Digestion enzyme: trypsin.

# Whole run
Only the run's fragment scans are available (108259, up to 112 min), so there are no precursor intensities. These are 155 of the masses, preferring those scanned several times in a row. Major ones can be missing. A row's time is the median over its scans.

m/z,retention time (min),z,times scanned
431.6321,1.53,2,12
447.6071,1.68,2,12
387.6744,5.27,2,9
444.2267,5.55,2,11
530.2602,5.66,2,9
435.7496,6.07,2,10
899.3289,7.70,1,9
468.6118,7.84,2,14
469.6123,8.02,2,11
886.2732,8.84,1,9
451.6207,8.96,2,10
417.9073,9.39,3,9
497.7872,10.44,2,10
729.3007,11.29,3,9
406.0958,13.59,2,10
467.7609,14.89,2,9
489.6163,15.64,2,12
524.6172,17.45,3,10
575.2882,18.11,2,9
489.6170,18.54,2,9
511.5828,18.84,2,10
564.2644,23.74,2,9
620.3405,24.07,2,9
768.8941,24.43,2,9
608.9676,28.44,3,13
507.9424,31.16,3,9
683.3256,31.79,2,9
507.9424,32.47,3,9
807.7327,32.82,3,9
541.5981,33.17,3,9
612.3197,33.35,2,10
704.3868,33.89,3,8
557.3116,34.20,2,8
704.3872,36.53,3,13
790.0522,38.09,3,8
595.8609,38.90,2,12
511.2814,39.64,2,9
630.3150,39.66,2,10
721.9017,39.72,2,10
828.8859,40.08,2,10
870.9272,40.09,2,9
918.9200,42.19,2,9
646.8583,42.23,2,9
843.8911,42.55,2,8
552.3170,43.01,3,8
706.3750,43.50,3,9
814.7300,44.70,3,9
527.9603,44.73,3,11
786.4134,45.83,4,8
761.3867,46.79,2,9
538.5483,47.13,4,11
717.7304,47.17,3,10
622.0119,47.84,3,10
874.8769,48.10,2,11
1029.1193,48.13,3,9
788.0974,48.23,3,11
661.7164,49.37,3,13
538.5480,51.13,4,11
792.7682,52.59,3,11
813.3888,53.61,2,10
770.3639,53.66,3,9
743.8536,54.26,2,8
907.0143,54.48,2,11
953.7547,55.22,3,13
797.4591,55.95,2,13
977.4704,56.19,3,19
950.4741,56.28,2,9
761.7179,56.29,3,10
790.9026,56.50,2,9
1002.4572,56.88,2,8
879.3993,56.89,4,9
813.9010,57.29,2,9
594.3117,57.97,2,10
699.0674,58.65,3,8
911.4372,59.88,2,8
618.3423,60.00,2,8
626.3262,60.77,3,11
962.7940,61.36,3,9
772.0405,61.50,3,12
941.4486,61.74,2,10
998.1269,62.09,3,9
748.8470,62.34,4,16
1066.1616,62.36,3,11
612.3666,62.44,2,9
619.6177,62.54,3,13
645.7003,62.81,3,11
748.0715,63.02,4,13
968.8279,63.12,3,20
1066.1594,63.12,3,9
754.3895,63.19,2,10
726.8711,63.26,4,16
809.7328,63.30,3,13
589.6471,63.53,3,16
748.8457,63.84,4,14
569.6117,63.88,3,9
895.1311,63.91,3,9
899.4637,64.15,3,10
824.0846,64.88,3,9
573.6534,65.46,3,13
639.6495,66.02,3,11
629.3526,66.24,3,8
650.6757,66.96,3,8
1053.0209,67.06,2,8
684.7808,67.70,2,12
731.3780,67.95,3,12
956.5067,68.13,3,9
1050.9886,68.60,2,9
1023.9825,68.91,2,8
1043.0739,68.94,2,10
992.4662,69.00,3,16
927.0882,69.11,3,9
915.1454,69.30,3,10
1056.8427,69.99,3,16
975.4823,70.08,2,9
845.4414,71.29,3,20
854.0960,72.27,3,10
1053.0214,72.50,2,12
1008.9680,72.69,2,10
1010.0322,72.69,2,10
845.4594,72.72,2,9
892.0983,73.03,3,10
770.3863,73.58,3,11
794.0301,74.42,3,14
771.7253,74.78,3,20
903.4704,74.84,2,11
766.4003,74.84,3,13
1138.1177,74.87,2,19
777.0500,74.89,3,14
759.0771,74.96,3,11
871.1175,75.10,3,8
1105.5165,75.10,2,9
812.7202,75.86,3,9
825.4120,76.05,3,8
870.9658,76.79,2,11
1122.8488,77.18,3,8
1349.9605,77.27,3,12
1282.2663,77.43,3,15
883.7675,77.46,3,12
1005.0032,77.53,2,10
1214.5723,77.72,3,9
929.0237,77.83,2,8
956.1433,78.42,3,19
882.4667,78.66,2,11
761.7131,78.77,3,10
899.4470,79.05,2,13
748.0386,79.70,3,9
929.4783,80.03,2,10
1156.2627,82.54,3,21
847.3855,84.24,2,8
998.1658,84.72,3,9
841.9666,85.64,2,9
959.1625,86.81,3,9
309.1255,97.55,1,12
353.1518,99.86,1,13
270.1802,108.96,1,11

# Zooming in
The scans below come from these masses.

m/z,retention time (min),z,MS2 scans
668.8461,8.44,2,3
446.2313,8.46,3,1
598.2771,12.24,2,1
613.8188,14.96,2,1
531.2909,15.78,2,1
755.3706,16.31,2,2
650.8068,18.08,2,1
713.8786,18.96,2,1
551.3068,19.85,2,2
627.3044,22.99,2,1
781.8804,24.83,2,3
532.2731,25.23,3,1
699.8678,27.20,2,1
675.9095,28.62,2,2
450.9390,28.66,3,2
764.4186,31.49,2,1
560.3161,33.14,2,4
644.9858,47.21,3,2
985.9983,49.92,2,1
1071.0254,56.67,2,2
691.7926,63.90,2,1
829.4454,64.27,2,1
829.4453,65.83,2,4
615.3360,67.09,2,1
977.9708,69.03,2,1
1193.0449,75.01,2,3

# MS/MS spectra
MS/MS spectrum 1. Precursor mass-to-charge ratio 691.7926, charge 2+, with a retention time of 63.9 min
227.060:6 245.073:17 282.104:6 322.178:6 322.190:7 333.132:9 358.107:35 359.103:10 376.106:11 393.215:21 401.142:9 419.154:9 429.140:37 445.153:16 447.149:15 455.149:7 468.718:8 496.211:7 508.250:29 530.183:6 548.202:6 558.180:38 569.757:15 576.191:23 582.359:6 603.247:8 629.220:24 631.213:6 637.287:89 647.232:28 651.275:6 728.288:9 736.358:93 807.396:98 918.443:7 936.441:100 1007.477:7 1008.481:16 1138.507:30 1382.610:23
Fragment matches:
| m/z | ion |
|---|---|
| 322.190 | y(2) |
| 393.215 | y(3) |
| 508.250 | y(4) |
| 637.287 | y(5) |
| 736.358 | y(6) |
| 807.396 | y(7) |
| 936.441 | y(8) |
| 468.718 | y(8)++ |
| 1007.477 | y(9) |
| 1138.507 | y(10) |
| 569.757 | y(10)++ |
| 245.073 | b(2) |
| 447.149 | b(4) |
| 576.191 | b(5) |
| 647.232 | b(6) |
| 918.443 | y(8)-H2O |
| 358.107 | b(3)-H2O |
| 429.140 | b(4)-H2O |
| 558.180 | b(5)-H2O |
| 629.220 | b(6)-H2O |
| 728.288 | b(7)-H2O |
| 419.154 | a(4) |
Sequences that fit:
- EDMAEAVEDAFR (0.99)

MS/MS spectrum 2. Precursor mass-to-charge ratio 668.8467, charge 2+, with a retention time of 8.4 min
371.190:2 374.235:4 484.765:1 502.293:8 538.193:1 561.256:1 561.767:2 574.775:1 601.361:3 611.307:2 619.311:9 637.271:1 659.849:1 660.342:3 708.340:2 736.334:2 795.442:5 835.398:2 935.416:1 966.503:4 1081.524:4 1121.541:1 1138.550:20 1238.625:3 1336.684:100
Fragment matches:
| m/z | ion |
|---|---|
| 374.235 | y(4) |
| 502.293 | y(6) |
| 601.361 | y(7) |
| 795.442 | y(9) |
| 966.503 | y(11) |
| 1081.524 | y(12) |
| 1138.550 | y(13) |
| 619.311 | y(14)++ |
| 371.190 | b(4) |
| 736.334 | b(8) |
| 835.398 | b(9) |
| 708.340 | a(8) |
| 1336.684 | parent |
Sequences that fit:
- VVGDGNGHVGAGLGK (0.99)

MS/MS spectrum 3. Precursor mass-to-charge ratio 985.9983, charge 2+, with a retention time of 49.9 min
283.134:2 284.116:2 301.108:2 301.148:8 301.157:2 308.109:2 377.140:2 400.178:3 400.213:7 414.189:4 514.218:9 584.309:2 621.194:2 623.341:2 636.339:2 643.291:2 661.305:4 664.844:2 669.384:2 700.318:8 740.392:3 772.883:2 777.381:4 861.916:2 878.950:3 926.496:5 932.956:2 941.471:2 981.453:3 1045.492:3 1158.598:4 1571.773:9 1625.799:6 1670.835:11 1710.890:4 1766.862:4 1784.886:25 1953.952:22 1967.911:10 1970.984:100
Fragment matches:
| m/z | ion |
|---|---|
| 301.148 | y(3) |
| 400.213 | y(4) |
| 700.318 | y(7) |
| 926.496 | y(9) |
| 661.305 | b(6) |
| 1045.492 | b(10) |
| 1158.598 | b(11) |
| 636.339 | b(12)++ |
| 664.844 | b(13)++ |
| 1571.773 | b(15) |
| 1670.835 | b(16) |
| 1784.886 | b(17) |
| 941.471 | b(18)++ |
| 643.291 | b(6)-H2O |
| 777.381 | b(15)-H2O++ |
| 1766.862 | b(17)-H2O |
| 932.956 | b(18)-NH3++ |
| 1970.984 | parent |
| 400.178 | GDQV internal |
Sequences that fit:
- NFEGGRPSSIIIGDQVNPA (0.99)

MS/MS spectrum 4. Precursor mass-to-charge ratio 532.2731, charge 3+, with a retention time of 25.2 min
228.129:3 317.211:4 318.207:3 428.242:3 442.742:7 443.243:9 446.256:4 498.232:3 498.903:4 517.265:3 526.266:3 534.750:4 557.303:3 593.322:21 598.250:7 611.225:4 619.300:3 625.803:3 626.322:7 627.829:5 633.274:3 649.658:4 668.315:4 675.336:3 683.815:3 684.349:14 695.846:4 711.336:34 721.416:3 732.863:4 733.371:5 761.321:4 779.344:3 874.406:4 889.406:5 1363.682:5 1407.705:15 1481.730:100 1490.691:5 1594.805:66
Fragment matches:
| m/z | ion |
|---|---|
| 317.211 | y(3) |
| 446.256 | y(4) |
| 593.322 | y(5) |
| 721.416 | y(6) |
| 442.742 | y(7)++ |
| 684.349 | y(11)++ |
| 1481.730 | y(12) |
| 228.129 | b(2) |
| 711.336 | b(6) |
| 874.406 | b(7) |
| 428.242 | y(4)-H2O |
| 675.336 | y(11)-H2O++ |
| 732.863 | y(12)-NH3++ |
| 526.266 | parent-H2O+++ |
| 1594.805 | parent |
| 733.371 | y(12)-NH3++ isotope |
Sequences that fit:
- INDRPDYKFELGK (0.99)

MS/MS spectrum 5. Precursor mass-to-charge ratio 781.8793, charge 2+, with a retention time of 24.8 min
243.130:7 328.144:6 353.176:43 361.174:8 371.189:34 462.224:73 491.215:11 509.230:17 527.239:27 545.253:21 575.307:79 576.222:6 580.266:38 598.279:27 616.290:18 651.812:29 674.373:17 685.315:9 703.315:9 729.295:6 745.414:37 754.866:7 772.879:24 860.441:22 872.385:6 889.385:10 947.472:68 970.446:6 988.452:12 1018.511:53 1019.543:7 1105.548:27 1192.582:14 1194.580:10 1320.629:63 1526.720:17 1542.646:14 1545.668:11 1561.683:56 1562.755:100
Fragment matches:
| m/z | ion |
|---|---|
| 462.224 | y(4) |
| 575.307 | y(5) |
| 674.373 | y(6) |
| 745.414 | y(7) |
| 860.441 | y(8) |
| 947.472 | y(9) |
| 1018.511 | y(10) |
| 1105.548 | y(11) |
| 1192.582 | y(12) |
| 1320.629 | y(13) |
| 243.130 | b(2) |
| 371.189 | b(3) |
| 545.253 | b(5) |
| 616.290 | b(6) |
| 703.315 | b(7) |
| 889.385 | b(9) |
| 988.452 | b(10) |
| 651.812 | y(13)-H2O++ |
| 353.176 | b(3)-H2O |
| 527.239 | b(5)-H2O |
| 598.279 | b(6)-H2O |
| 685.315 | b(7)-H2O |
| 970.446 | b(10)-H2O |
| 772.879 | parent-H2O++ |
| 1562.755 | parent |
Sequences that fit:
- ELQSSASDAVITEGR (0.99)

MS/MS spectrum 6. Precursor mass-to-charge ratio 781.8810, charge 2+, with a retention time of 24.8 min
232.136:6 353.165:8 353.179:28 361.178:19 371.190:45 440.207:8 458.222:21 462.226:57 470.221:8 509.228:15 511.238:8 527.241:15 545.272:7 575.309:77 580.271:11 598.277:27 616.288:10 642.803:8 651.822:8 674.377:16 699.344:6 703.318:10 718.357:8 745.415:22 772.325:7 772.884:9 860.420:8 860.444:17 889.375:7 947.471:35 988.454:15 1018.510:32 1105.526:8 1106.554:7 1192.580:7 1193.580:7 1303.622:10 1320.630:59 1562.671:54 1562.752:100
Same precursor as scan 5 and at about the same time. The peaks in common include that scan's y(6), y(7), y(8), y(9), y(10), y(11), y(12) and y(13).
Fragment matches:
| m/z | ion |
|---|---|
| 232.136 | y(2) |
| 361.178 | y(3) |
| 462.226 | y(4) |
| 575.309 | y(5) |
| 674.377 | y(6) |
| 745.415 | y(7) |
| 860.444 | y(8) |
| 947.471 | y(9) |
| 1018.510 | y(10) |
| 1105.526 | y(11) |
| 1192.580 | y(12) |
| 1320.630 | y(13) |
| 371.190 | b(3) |
| 458.222 | b(4) |
| 616.288 | b(6) |
| 703.318 | b(7) |
| 889.375 | b(9) |
| 988.454 | b(10) |
| 651.822 | y(13)-H2O++ |
| 353.179 | b(3)-H2O |
| 440.207 | b(4)-H2O |
| 527.241 | b(5)-H2O |
| 598.277 | b(6)-H2O |
| 772.884 | parent-H2O++ |
| 1562.752 | parent |
| 1193.580 | y(12) isotope |
Sequences that fit:
- ELQSSASDAVITEGR (0.99)

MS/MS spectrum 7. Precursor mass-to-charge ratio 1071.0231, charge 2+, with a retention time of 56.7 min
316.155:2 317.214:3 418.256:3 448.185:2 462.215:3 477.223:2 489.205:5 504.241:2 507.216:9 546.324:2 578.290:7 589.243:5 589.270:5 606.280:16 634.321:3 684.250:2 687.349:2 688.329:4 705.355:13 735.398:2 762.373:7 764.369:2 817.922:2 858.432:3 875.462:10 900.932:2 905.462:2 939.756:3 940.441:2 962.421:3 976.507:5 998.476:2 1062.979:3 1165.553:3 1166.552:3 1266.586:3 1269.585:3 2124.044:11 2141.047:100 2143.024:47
Fragment matches:
| m/z | ion |
|---|---|
| 317.214 | y(3) |
| 546.324 | y(5) |
| 1165.553 | y(11) |
| 1266.586 | y(12) |
| 817.922 | y(16)++ |
| 507.216 | b(5) |
| 606.280 | b(6) |
| 705.355 | b(7) |
| 762.373 | b(8) |
| 875.462 | b(9) |
| 976.507 | b(10) |
| 998.476 | y(19)-NH3++ |
| 489.205 | b(5)-H2O |
| 589.270 | b(6)-NH3 |
| 687.349 | b(7)-H2O |
| 688.329 | b(7)-NH3 |
| 858.432 | b(9)-NH3 |
| 578.290 | a(6) |
| 2141.047 | parent |
| 1166.552 | y(11) isotope |
Sequences that fit:
- GANTYVVGITGNFDDAQTAVK (0.90)

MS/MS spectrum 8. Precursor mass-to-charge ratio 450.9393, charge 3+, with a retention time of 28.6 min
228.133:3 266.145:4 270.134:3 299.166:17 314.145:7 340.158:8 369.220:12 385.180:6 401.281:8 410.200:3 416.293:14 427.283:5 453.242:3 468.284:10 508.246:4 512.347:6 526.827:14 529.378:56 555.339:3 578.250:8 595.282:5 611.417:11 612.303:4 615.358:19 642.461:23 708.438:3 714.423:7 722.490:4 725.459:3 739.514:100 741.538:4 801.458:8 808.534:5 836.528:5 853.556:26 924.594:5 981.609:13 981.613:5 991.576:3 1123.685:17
Fragment matches:
| m/z | ion |
|---|---|
| 416.293 | y(3) |
| 529.378 | y(4) |
| 642.461 | y(5) |
| 739.514 | y(6) |
| 853.556 | y(7) |
| 427.283 | y(7)++ |
| 924.594 | y(8) |
| 981.613 | y(9) |
| 526.827 | y(10)++ |
| 1123.685 | y(11) |
| 228.133 | b(2) |
| 299.166 | b(3) |
| 612.303 | b(7) |
| 512.347 | y(4)-NH3 |
| 722.490 | y(6)-NH3 |
| 836.528 | y(7)-NH3 |
| 410.200 | b(5)-NH3 |
| 595.282 | b(7)-NH3 |
| 314.145 | AGAN internal |
| 340.158 | GANP internal |
Sequences that fit:
- NLAAGANPIILRK (0.99)

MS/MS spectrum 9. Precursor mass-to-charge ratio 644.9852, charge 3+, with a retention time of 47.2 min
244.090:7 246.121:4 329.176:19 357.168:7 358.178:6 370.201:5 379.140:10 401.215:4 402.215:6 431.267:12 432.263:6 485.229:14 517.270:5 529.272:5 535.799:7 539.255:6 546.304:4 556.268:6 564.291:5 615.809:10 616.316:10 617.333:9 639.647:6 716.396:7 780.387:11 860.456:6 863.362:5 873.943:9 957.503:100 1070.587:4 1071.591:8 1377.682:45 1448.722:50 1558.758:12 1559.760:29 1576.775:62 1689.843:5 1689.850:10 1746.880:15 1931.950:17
Fragment matches:
| m/z | ion |
|---|---|
| 431.267 | y(3) |
| 546.304 | y(4) |
| 617.333 | y(5) |
| 716.396 | y(6) |
| 402.215 | y(7)++ |
| 860.456 | y(8) |
| 957.503 | y(9) |
| 1070.587 | y(10) |
| 535.799 | y(10)++ |
| 615.809 | y(11)++ |
| 1377.682 | y(12) |
| 1448.722 | y(13) |
| 1576.775 | y(14) |
| 1689.850 | y(15) |
| 1746.880 | y(16) |
| 873.943 | y(16)++ |
| 244.090 | b(3) |
| 357.168 | b(4) |
| 485.229 | b(5) |
| 556.268 | b(6) |
| 863.362 | b(8) |
| 529.272 | y(4)-NH3 |
| 1558.758 | y(14)-H2O |
| 1559.760 | y(14)-NH3 |
| 780.387 | y(14)-NH3++ |
| 379.140 | AFC(cam) internal |
| 616.316 | y(11)++ isotope |
Sequences that fit:
- GEGLQAFC(cam)IPGSVADQRK (0.99)

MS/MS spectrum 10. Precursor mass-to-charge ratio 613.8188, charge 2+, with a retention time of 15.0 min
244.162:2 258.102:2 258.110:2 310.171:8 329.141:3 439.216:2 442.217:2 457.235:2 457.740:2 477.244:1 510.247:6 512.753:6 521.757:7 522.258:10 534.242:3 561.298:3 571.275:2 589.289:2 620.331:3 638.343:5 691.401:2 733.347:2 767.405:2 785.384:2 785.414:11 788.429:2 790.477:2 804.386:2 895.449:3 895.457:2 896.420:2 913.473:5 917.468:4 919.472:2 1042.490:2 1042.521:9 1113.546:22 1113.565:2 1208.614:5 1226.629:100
Fragment matches:
| m/z | ion |
|---|---|
| 310.171 | y(2) |
| 439.216 | y(3) |
| 510.247 | y(4) |
| 638.343 | y(5) |
| 785.414 | y(6) |
| 913.473 | y(7) |
| 457.235 | y(7)++ |
| 1042.521 | y(8) |
| 521.757 | y(8)++ |
| 1113.565 | y(9) |
| 589.289 | b(5) |
| 788.429 | b(7) |
| 917.468 | b(8) |
| 620.331 | y(5)-H2O |
| 767.405 | y(6)-H2O |
| 895.457 | y(7)-H2O |
| 512.753 | y(8)-H2O++ |
| 571.275 | b(5)-H2O |
| 561.298 | a(5) |
| 1226.629 | parent |
| 329.141 | AEQ internal |
| 457.740 | y(7)++ isotope |
Sequences that fit:
- LAEQFKAEYK (0.99)

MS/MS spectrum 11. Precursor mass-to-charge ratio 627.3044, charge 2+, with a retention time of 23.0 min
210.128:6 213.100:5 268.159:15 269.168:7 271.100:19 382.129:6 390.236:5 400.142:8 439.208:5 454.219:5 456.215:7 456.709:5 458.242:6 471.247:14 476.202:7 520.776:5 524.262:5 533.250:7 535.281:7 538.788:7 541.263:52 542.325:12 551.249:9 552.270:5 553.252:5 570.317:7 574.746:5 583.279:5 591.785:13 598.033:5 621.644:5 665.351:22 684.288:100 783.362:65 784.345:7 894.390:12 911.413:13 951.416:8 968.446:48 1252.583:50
Fragment matches:
| m/z | ion |
|---|---|
| 400.142 | y(3) |
| 684.288 | y(6) |
| 783.362 | y(7) |
| 911.413 | y(8) |
| 456.215 | y(8)++ |
| 968.446 | y(9) |
| 541.263 | y(10)++ |
| 591.785 | y(11)++ |
| 471.247 | b(5) |
| 570.317 | b(6) |
| 382.129 | y(3)-H2O |
| 894.390 | y(8)-NH3 |
| 951.416 | y(9)-NH3 |
| 476.202 | y(9)-NH3++ |
| 583.279 | y(11)-NH3++ |
| 268.159 | b(3)-H2O |
| 454.219 | b(5)-NH3 |
| 542.325 | a(6) |
Sequences that fit:
- ATLGQVGNIDHE (0.99)

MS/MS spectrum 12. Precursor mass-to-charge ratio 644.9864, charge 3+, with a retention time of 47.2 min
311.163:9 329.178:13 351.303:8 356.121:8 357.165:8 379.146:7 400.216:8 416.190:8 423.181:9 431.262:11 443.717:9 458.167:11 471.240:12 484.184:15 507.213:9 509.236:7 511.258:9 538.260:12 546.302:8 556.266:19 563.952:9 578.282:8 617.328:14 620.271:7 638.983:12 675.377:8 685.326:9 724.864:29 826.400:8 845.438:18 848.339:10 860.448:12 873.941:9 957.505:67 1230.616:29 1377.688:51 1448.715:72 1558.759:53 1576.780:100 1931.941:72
The same precursor as scan 9 and at about the same time. The peaks in common include scan 9's y(4), y(5), y(8), y(9), y(12), y(13), y(14) and y(16)++.
Fragment matches:
| m/z | ion |
|---|---|
| 431.262 | y(3) |
| 546.302 | y(4) |
| 617.328 | y(5) |
| 860.448 | y(8) |
| 957.505 | y(9) |
| 1230.616 | y(11) |
| 1377.688 | y(12) |
| 1448.715 | y(13) |
| 724.864 | y(13)++ |
| 1576.780 | y(14) |
| 845.438 | y(15)++ |
| 873.941 | y(16)++ |
| 556.266 | b(6) |
| 1558.759 | y(14)-H2O |
| 538.260 | b(6)-H2O |
| 685.326 | b(7)-H2O |
| 638.983 | parent-H2O+++ |
Sequences that fit:
- GEGLQAFC(cam)IPGSVADQRK (0.99)

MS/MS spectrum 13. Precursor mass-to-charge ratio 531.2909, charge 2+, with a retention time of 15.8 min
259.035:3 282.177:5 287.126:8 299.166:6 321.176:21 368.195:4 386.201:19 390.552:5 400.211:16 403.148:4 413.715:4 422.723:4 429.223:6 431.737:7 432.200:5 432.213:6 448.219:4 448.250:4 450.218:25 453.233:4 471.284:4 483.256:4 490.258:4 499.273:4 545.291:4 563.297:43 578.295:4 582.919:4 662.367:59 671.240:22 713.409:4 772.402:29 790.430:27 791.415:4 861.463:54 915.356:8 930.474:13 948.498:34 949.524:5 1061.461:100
Fragment matches:
| m/z | ion |
|---|---|
| 321.176 | y(3) |
| 450.218 | y(4) |
| 563.297 | y(5) |
| 662.367 | y(6) |
| 790.430 | y(7) |
| 861.463 | y(8) |
| 948.498 | y(9) |
| 432.213 | y(4)-H2O |
| 545.291 | y(5)-H2O |
| 422.723 | y(8)-NH3++ |
| 930.474 | y(9)-H2O |
| 386.201 | SAQV internal |
Sequences that fit:
- LSAQVIESSK (0.99)

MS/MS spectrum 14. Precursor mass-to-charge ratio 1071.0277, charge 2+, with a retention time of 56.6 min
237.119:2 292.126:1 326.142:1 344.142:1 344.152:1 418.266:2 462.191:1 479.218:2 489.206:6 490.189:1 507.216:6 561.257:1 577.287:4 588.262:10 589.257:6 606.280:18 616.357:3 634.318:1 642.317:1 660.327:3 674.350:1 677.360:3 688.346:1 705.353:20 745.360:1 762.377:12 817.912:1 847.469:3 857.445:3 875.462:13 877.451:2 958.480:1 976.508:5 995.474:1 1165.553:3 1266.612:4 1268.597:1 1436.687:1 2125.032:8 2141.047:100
The same precursor as scan 7 and at about the same time. Recurring here: that scan's b(6), b(7), b(8), b(9), b(10), y(11), y(12) and y(16)++.
Fragment matches:
| m/z | ion |
|---|---|
| 418.266 | y(4) |
| 1165.553 | y(11) |
| 1266.612 | y(12) |
| 1436.687 | y(14) |
| 817.912 | y(16)++ |
| 344.152 | b(4) |
| 507.216 | b(5) |
| 606.280 | b(6) |
| 705.353 | b(7) |
| 762.377 | b(8) |
| 875.462 | b(9) |
| 976.508 | b(10) |
| 326.142 | b(4)-H2O |
| 489.206 | b(5)-H2O |
| 490.189 | b(5)-NH3 |
| 589.257 | b(6)-NH3 |
| 745.360 | b(8)-NH3 |
| 857.445 | b(9)-H2O |
| 958.480 | b(10)-H2O |
| 677.360 | a(7) |
| 847.469 | a(9) |
| 2141.047 | parent |
Sequences that fit:
- GANTYVVGITGNFDDAQTAVK (0.90)

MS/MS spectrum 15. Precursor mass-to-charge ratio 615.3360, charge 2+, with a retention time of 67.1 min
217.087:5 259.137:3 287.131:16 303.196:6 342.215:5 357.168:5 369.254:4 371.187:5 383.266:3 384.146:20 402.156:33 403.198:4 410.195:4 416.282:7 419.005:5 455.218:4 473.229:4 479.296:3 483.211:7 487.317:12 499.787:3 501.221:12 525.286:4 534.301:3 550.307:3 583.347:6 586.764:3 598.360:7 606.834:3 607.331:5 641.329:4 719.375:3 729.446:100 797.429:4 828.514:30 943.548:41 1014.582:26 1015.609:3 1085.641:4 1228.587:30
Fragment matches:
| m/z | ion |
|---|---|
| 303.196 | y(3) |
| 416.282 | y(4) |
| 487.317 | y(5) |
| 729.446 | y(7) |
| 828.514 | y(8) |
| 943.548 | y(9) |
| 1014.582 | y(10) |
| 1085.641 | y(11) |
| 287.131 | b(4) |
| 402.156 | b(5) |
| 501.221 | b(6) |
| 598.360 | y(6)-H2O |
| 534.301 | y(11)-H2O++ |
| 384.146 | b(5)-H2O |
| 483.211 | b(6)-H2O |
| 259.137 | a(4) |
| 473.229 | a(6) |
| 606.834 | parent-NH3++ |
| 371.187 | EALG internal |
| 607.331 | parent-NH3++ isotope |
Sequences that fit:
- SGAADVLEALGVK (0.99)

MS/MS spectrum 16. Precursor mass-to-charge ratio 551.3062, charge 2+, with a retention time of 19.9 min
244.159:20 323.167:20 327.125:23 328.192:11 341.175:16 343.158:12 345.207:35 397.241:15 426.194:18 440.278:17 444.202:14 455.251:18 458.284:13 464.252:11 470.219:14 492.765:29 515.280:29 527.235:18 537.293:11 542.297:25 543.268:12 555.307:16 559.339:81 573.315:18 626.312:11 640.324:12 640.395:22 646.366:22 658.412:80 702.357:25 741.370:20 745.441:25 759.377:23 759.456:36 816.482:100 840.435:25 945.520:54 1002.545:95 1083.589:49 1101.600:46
Fragment matches:
| m/z | ion |
|---|---|
| 244.159 | y(2) |
| 345.207 | y(3) |
| 559.339 | y(5) |
| 658.412 | y(6) |
| 759.456 | y(7) |
| 816.482 | y(8) |
| 945.520 | y(9) |
| 1002.545 | y(10) |
| 343.158 | b(4) |
| 444.202 | b(5) |
| 543.268 | b(6) |
| 328.192 | y(3)-NH3 |
| 440.278 | y(4)-H2O |
| 640.395 | y(6)-H2O |
| 464.252 | y(9)-H2O++ |
| 492.765 | y(10)-H2O++ |
| 426.194 | b(5)-H2O |
| 626.312 | b(7)-H2O |
| 840.435 | b(9)-H2O |
| 515.280 | a(6) |
| 542.297 | parent-H2O++ |
| 1101.600 | parent |
Sequences that fit:
- VGEGTVTLTPK (0.99)

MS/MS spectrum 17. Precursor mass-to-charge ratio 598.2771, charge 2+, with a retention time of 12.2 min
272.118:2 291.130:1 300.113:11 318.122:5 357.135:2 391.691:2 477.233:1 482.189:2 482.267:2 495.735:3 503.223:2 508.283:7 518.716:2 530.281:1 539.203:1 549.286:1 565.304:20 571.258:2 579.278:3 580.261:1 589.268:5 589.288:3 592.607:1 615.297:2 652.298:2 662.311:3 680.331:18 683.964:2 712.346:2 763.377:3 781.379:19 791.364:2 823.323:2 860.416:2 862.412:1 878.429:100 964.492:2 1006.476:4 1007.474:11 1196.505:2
Fragment matches:
| m/z | ion |
|---|---|
| 508.283 | y(4) |
| 565.304 | y(5) |
| 680.331 | y(6) |
| 781.379 | y(7) |
| 878.429 | y(8) |
| 1007.474 | y(9) |
| 860.416 | y(8)-H2O |
| 300.113 | b(3)-H2O |
| 589.268 | parent-H2O++ |
Sequences that fit:
- STEPTDGGIYR (0.99)

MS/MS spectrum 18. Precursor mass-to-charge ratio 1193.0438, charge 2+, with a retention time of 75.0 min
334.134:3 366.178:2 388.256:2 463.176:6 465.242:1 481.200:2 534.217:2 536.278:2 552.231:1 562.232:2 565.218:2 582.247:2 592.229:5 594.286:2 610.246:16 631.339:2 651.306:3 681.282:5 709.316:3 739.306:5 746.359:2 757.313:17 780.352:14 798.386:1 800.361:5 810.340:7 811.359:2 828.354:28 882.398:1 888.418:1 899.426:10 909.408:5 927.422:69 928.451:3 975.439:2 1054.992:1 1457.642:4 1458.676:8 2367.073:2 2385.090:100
Fragment matches:
| m/z | ion |
|---|---|
| 388.256 | y(3) |
| 631.339 | y(5) |
| 746.359 | y(6) |
| 975.439 | y(8) |
| 1458.676 | y(13) |
| 888.418 | y(16)++ |
| 1054.992 | y(19)++ |
| 463.176 | b(4) |
| 610.246 | b(5) |
| 757.313 | b(6) |
| 828.354 | b(7) |
| 927.422 | b(8) |
| 592.229 | b(5)-H2O |
| 739.306 | b(6)-H2O |
| 810.340 | b(7)-H2O |
| 909.408 | b(8)-H2O |
| 800.361 | a(7) |
| 899.426 | a(8) |
| 2385.090 | parent |
| 366.178 | AFF internal |
Sequences that fit:
- EFDAFFAVPGSEINDDNEIQK (0.99)

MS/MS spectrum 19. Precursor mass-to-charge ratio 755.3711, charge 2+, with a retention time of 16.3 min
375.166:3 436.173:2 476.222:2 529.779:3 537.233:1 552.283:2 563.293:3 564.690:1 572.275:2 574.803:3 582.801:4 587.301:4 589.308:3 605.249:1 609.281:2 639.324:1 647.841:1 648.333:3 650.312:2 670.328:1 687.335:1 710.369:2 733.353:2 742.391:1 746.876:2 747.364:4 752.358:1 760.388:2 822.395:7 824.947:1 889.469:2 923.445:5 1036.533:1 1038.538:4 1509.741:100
Fragment matches:
| m/z | ion |
|---|---|
| 537.233 | y(4) |
| 650.312 | y(5) |
| 822.395 | y(7) |
| 923.445 | y(8) |
| 1036.533 | y(9) |
| 587.301 | b(5) |
| 733.353 | y(6)-H2O |
| 670.328 | b(6)-H2O |
| 609.281 | b(11)-NH3++ |
| 1509.741 | parent |
Sequences that fit:
- TDEKLTATITC(cam)EK (0.90)

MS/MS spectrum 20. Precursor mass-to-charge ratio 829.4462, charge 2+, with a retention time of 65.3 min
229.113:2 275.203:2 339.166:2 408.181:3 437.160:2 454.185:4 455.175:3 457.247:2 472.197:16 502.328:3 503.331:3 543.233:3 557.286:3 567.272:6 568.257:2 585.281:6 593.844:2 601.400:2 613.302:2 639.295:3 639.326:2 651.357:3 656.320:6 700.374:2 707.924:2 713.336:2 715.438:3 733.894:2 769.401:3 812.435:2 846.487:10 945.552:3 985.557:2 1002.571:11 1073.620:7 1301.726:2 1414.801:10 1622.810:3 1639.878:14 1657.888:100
Fragment matches:
| m/z | ion |
|---|---|
| 275.203 | y(2) |
| 502.328 | y(4) |
| 601.400 | y(5) |
| 715.438 | y(6) |
| 846.487 | y(7) |
| 945.552 | y(8) |
| 1002.571 | y(9) |
| 1073.620 | y(10) |
| 593.844 | y(11)++ |
| 1301.726 | y(12) |
| 651.357 | y(12)++ |
| 1414.801 | y(13) |
| 472.197 | b(4) |
| 585.281 | b(5) |
| 656.320 | b(6) |
| 713.336 | b(7) |
| 985.557 | y(9)-NH3 |
| 339.166 | b(3)-H2O |
| 454.185 | b(4)-H2O |
| 455.175 | b(4)-NH3 |
| 567.272 | b(5)-H2O |
| 568.257 | b(5)-NH3 |
| 639.295 | b(6)-NH3 |
| 557.286 | a(5) |
| 1657.888 | parent |
Sequences that fit:
- ENLDIAGVMNVLNKK (0.99)

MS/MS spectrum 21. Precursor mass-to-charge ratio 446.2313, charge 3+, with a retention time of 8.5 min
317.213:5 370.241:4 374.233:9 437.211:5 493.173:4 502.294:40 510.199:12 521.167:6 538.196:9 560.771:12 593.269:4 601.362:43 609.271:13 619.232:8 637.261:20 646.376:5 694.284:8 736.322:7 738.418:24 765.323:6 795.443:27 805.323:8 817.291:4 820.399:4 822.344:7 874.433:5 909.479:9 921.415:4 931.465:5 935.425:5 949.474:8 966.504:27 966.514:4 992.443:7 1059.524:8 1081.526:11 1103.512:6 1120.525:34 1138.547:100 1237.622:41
Same neutral mass as scan 2, at another charge and at about the same time. Recurring here: scan 2's b(8), y(4), y(6), y(7), y(9), y(11), y(12) and y(13).
Fragment matches:
| m/z | ion |
|---|---|
| 317.213 | y(3) |
| 374.233 | y(4) |
| 502.294 | y(6) |
| 601.362 | y(7) |
| 738.418 | y(8) |
| 795.443 | y(9) |
| 909.479 | y(10) |
| 966.514 | y(11) |
| 1081.526 | y(12) |
| 1138.547 | y(13) |
| 1237.622 | y(14) |
| 736.322 | b(8) |
| 949.474 | y(11)-NH3 |
| 1120.525 | y(13)-H2O |
| 560.771 | y(13)-H2O++ |
Sequences that fit:
- VVGDGNGHVGAGLGK (0.99)

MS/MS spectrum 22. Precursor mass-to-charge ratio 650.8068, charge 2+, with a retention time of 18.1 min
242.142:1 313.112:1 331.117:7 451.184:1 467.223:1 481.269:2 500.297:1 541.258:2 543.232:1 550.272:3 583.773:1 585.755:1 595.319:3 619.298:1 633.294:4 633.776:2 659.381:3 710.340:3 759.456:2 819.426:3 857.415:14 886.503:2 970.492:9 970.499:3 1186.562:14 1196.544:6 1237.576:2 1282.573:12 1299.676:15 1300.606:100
Fragment matches:
| m/z | ion |
|---|---|
| 467.223 | y(3) |
| 595.319 | y(4) |
| 710.340 | y(5) |
| 857.415 | y(6) |
| 970.499 | y(7) |
| 550.272 | y(8)++ |
| 1186.562 | y(9) |
| 313.112 | b(3)-H2O |
| 1300.606 | parent |
Sequences that fit:
- NSELFDKYER (0.99)

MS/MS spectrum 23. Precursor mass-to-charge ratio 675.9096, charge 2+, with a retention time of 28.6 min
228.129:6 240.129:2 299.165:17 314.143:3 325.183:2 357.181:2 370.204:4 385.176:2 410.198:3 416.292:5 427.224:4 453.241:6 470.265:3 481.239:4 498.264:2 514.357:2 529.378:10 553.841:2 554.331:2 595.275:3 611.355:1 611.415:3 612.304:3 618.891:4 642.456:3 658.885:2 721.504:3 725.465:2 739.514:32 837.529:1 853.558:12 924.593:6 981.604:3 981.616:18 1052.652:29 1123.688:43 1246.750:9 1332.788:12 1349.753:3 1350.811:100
The same neutral mass as scan 8, in a different charge state and at about the same time. The peaks in common include that scan's y(3), y(4), y(5), y(6), y(7), y(8), y(9) and y(11).
Fragment matches:
| m/z | ion |
|---|---|
| 416.292 | y(3) |
| 529.378 | y(4) |
| 642.456 | y(5) |
| 739.514 | y(6) |
| 853.558 | y(7) |
| 924.593 | y(8) |
| 981.616 | y(9) |
| 1052.652 | y(10) |
| 1123.688 | y(11) |
| 618.891 | y(12)++ |
| 228.129 | b(2) |
| 299.165 | b(3) |
| 370.204 | b(4) |
| 427.224 | b(5) |
| 498.264 | b(6) |
| 612.304 | b(7) |
| 553.841 | y(11)-NH3++ |
| 410.198 | b(5)-NH3 |
| 481.239 | b(6)-NH3 |
| 595.275 | b(7)-NH3 |
| 1350.811 | parent |
| 314.143 | AGAN internal |
| 325.183 | NPI internal |
Sequences that fit:
- NLAAGANPIILRK (0.99)

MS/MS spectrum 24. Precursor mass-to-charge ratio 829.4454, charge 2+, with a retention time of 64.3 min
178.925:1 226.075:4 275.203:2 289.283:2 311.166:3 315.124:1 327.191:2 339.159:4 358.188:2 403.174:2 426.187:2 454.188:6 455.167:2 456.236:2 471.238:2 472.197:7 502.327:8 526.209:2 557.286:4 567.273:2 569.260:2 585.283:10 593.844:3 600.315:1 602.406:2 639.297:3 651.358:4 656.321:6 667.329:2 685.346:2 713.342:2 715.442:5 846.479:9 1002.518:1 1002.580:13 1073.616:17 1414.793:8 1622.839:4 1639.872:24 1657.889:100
The same precursor as scan 20. Recurring here: scan 20's y(4), y(6), y(7), y(9), y(10), y(11)++, y(12)++ and y(13).
Fragment matches:
| m/z | ion |
|---|---|
| 275.203 | y(2) |
| 502.327 | y(4) |
| 715.442 | y(6) |
| 846.479 | y(7) |
| 1002.580 | y(9) |
| 1073.616 | y(10) |
| 593.844 | y(11)++ |
| 651.358 | y(12)++ |
| 1414.793 | y(13) |
| 472.197 | b(4) |
| 585.283 | b(5) |
| 656.321 | b(6) |
| 713.342 | b(7) |
| 339.159 | b(3)-H2O |
| 454.188 | b(4)-H2O |
| 455.167 | b(4)-NH3 |
| 567.273 | b(5)-H2O |
| 639.297 | b(6)-NH3 |
| 557.286 | a(5) |
| 685.346 | a(7) |
| 1657.889 | parent |
Sequences that fit:
- ENLDIAGVMNVLNKK (0.99)

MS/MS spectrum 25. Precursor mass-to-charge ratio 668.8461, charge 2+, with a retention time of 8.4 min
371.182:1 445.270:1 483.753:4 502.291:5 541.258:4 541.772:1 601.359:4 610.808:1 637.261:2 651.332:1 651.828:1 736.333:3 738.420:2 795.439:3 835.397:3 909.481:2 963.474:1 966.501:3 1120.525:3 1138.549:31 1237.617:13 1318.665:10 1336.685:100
Same precursor as scan 2 and at about the same time. The peaks in common include scan 2's b(8), b(9), y(6), y(7), y(9), y(11) and y(13).
Fragment matches:
| m/z | ion |
|---|---|
| 445.270 | y(5) |
| 502.291 | y(6) |
| 601.359 | y(7) |
| 738.420 | y(8) |
| 795.439 | y(9) |
| 909.481 | y(10) |
| 966.501 | y(11) |
| 483.753 | y(11)++ |
| 1138.549 | y(13) |
| 1237.617 | y(14) |
| 736.333 | b(8) |
| 835.397 | b(9) |
| 1120.525 | y(13)-H2O |
| 1336.685 | parent |
Sequences that fit:
- VVGDGNGHVGAGLGK (0.99)

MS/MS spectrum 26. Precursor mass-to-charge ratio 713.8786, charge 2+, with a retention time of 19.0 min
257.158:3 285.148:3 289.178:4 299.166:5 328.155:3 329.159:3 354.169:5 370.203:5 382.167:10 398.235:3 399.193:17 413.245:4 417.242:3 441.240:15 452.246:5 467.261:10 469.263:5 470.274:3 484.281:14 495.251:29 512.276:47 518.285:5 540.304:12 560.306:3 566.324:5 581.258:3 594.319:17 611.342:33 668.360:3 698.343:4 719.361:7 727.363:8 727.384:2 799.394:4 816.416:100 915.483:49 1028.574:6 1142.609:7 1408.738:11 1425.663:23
Fragment matches:
| m/z | ion |
|---|---|
| 417.242 | y(5) |
| 518.285 | y(6) |
| 719.361 | y(8) |
| 816.416 | y(9) |
| 915.483 | y(10) |
| 1028.574 | y(11) |
| 1142.609 | y(12) |
| 285.148 | b(4) |
| 399.193 | b(5) |
| 512.276 | b(6) |
| 611.342 | b(7) |
| 799.394 | y(9)-NH3 |
| 382.167 | b(5)-NH3 |
| 495.251 | b(6)-NH3 |
| 594.319 | b(7)-NH3 |
| 257.158 | a(4) |
| 484.281 | a(6) |
| 299.166 | ANI internal |
| 370.203 | AANI internal |
| 398.235 | ANIV internal |
Sequences that fit:
- AAAANIVPNSTGAAKA (0.90)

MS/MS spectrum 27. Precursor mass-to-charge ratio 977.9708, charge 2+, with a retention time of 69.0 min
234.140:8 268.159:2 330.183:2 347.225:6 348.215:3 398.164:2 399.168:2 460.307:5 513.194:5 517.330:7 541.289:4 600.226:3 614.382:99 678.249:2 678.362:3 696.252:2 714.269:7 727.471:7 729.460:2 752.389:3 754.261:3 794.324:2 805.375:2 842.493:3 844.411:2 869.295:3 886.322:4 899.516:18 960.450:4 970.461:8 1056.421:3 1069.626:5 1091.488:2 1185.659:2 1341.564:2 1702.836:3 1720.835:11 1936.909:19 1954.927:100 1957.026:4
Fragment matches:
| m/z | ion |
|---|---|
| 234.140 | y(2) |
| 347.225 | y(3) |
| 460.307 | y(4) |
| 517.330 | y(5) |
| 614.382 | y(6) |
| 727.471 | y(7) |
| 842.493 | y(8) |
| 899.516 | y(9) |
| 1069.626 | y(11) |
| 678.362 | y(14)++ |
| 1720.835 | y(17) |
| 398.164 | b(3) |
| 513.194 | b(4) |
| 600.226 | b(5) |
| 714.269 | b(6) |
| 886.322 | b(8) |
| 1056.421 | b(10) |
| 1341.564 | b(13) |
| 1702.836 | y(17)-H2O |
| 696.252 | b(6)-H2O |
| 754.261 | b(7)-NH3 |
| 869.295 | b(8)-NH3 |
| 1954.927 | parent |
Sequences that fit:
- SFYDSNGDGIGDIPGIISK (0.99)

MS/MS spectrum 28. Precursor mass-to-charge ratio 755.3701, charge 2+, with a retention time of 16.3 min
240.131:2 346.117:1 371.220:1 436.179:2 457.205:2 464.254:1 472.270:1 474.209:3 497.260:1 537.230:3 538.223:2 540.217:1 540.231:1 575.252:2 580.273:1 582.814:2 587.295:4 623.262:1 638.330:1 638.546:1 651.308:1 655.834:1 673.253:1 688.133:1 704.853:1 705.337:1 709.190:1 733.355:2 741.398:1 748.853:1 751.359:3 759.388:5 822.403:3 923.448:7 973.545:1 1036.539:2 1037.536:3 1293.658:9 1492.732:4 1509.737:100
Same precursor as scan 19 and at about the same time. Recurring here: scan 19's b(5), y(4), y(7), y(8) and y(9).
Fragment matches:
| m/z | ion |
|---|---|
| 436.179 | y(3) |
| 537.230 | y(4) |
| 751.359 | y(6) |
| 822.403 | y(7) |
| 923.448 | y(8) |
| 1036.539 | y(9) |
| 582.814 | y(10)++ |
| 1293.658 | y(11) |
| 704.853 | y(12)++ |
| 346.117 | b(3) |
| 474.209 | b(4) |
| 587.295 | b(5) |
| 759.388 | b(7) |
| 733.355 | y(6)-H2O |
| 638.330 | y(11)-H2O++ |
| 1509.737 | parent |
| 472.270 | EKLT internal |
Sequences that fit:
- TDEKLTATITC(cam)EK (0.99)

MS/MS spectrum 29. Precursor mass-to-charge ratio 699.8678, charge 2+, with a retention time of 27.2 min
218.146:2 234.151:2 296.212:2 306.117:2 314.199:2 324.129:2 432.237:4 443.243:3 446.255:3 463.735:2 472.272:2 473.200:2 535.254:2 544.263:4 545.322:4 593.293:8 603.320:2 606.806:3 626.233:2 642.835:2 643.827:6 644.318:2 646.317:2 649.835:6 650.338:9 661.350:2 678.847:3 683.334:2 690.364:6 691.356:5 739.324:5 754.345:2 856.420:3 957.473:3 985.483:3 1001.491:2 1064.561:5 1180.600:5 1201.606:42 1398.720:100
Fragment matches:
| m/z | ion |
|---|---|
| 218.146 | y(2) |
| 432.237 | y(4) |
| 545.322 | y(5) |
| 1064.561 | y(10) |
| 1201.606 | y(11) |
| 649.835 | y(12)++ |
| 1180.600 | b(11) |
| 690.364 | parent-H2O++ |
| 650.338 | y(12)++ isotope |
Sequences that fit:
- VPHGEYGIIVDAK isolated at M+1 (0.99)

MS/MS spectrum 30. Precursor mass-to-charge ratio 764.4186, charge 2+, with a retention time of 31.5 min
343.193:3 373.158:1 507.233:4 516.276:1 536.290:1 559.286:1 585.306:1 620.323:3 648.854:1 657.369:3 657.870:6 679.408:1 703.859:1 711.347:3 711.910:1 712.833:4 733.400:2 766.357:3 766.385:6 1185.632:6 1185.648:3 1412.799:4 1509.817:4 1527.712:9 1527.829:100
Fragment matches:
| m/z | ion |
|---|---|
| 507.233 | y(5) |
| 620.323 | y(6) |
| 733.400 | y(7) |
| 1185.648 | y(11) |
| 657.369 | y(12)++ |
| 1412.799 | y(13) |
| 343.193 | b(3) |
| 536.290 | y(10)-NH3++ |
| 648.854 | y(12)-NH3++ |
| 1527.829 | parent |
Sequences that fit:
- DVKPQNIIISTDGK (0.90)

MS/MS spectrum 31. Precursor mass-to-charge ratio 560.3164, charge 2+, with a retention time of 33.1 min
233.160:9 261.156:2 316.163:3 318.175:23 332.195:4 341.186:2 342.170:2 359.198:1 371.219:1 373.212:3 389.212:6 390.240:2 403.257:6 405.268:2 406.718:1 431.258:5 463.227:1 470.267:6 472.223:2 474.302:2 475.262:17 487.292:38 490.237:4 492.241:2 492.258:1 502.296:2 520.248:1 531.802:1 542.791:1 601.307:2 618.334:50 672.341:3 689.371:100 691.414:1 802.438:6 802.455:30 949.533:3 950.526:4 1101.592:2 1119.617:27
Fragment matches:
| m/z | ion |
|---|---|
| 390.240 | y(3) |
| 487.292 | y(4) |
| 618.334 | y(5) |
| 689.371 | y(6) |
| 802.455 | y(7) |
| 949.533 | y(8) |
| 475.262 | y(8)++ |
| 531.802 | y(9)++ |
| 318.175 | b(3) |
| 431.258 | b(4) |
| 502.296 | b(5) |
| 373.212 | y(3)-NH3 |
| 470.267 | y(4)-NH3 |
| 601.307 | y(5)-NH3 |
| 672.341 | y(6)-NH3 |
| 474.302 | a(5) |
| 1119.617 | parent |
| 233.160 | LF-CO internal |
| 261.156 | LF internal |
| 316.163 | IAM internal |
| 332.195 | FIA internal |
| 341.186 | PSR internal |
Sequences that fit:
- GLFIAMPSRK (0.99)

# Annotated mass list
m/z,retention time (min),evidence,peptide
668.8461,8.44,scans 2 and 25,VVGDGNGHVGAGLGK
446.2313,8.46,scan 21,VVGDGNGHVGAGLGK
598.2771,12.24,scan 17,STEPTDGGIYR
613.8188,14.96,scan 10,LAEQFKAEYK
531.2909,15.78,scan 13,LSAQVIESSK
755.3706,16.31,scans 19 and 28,TDEKLTATITC(cam)EK
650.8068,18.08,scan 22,NSELFDKYER
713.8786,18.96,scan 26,AAAANIVPNSTGAAKA
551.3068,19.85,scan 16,VGEGTVTLTPK
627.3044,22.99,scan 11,ATLGQVGNIDHE
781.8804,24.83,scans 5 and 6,ELQSSASDAVITEGR
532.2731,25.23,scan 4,INDRPDYKFELGK
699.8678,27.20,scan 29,VPHGEYGIIVDAK isolated at M+1
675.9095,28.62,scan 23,NLAAGANPIILRK
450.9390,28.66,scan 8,NLAAGANPIILRK
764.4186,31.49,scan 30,DVKPQNIIISTDGK
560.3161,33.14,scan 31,GLFIAMPSRK
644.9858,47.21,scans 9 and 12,GEGLQAFC(cam)IPGSVADQRK
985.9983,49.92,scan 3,NFEGGRPSSIIIGDQVNPA
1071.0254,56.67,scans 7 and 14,GANTYVVGITGNFDDAQTAVK
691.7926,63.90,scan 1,EDMAEAVEDAFR
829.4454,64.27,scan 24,ENLDIAGVMNVLNKK
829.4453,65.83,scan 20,ENLDIAGVMNVLNKK
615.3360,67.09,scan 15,SGAADVLEALGVK
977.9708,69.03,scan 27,SFYDSNGDGIGDIPGIISK
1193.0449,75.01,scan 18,EFDAFFAVPGSEINDDNEIQK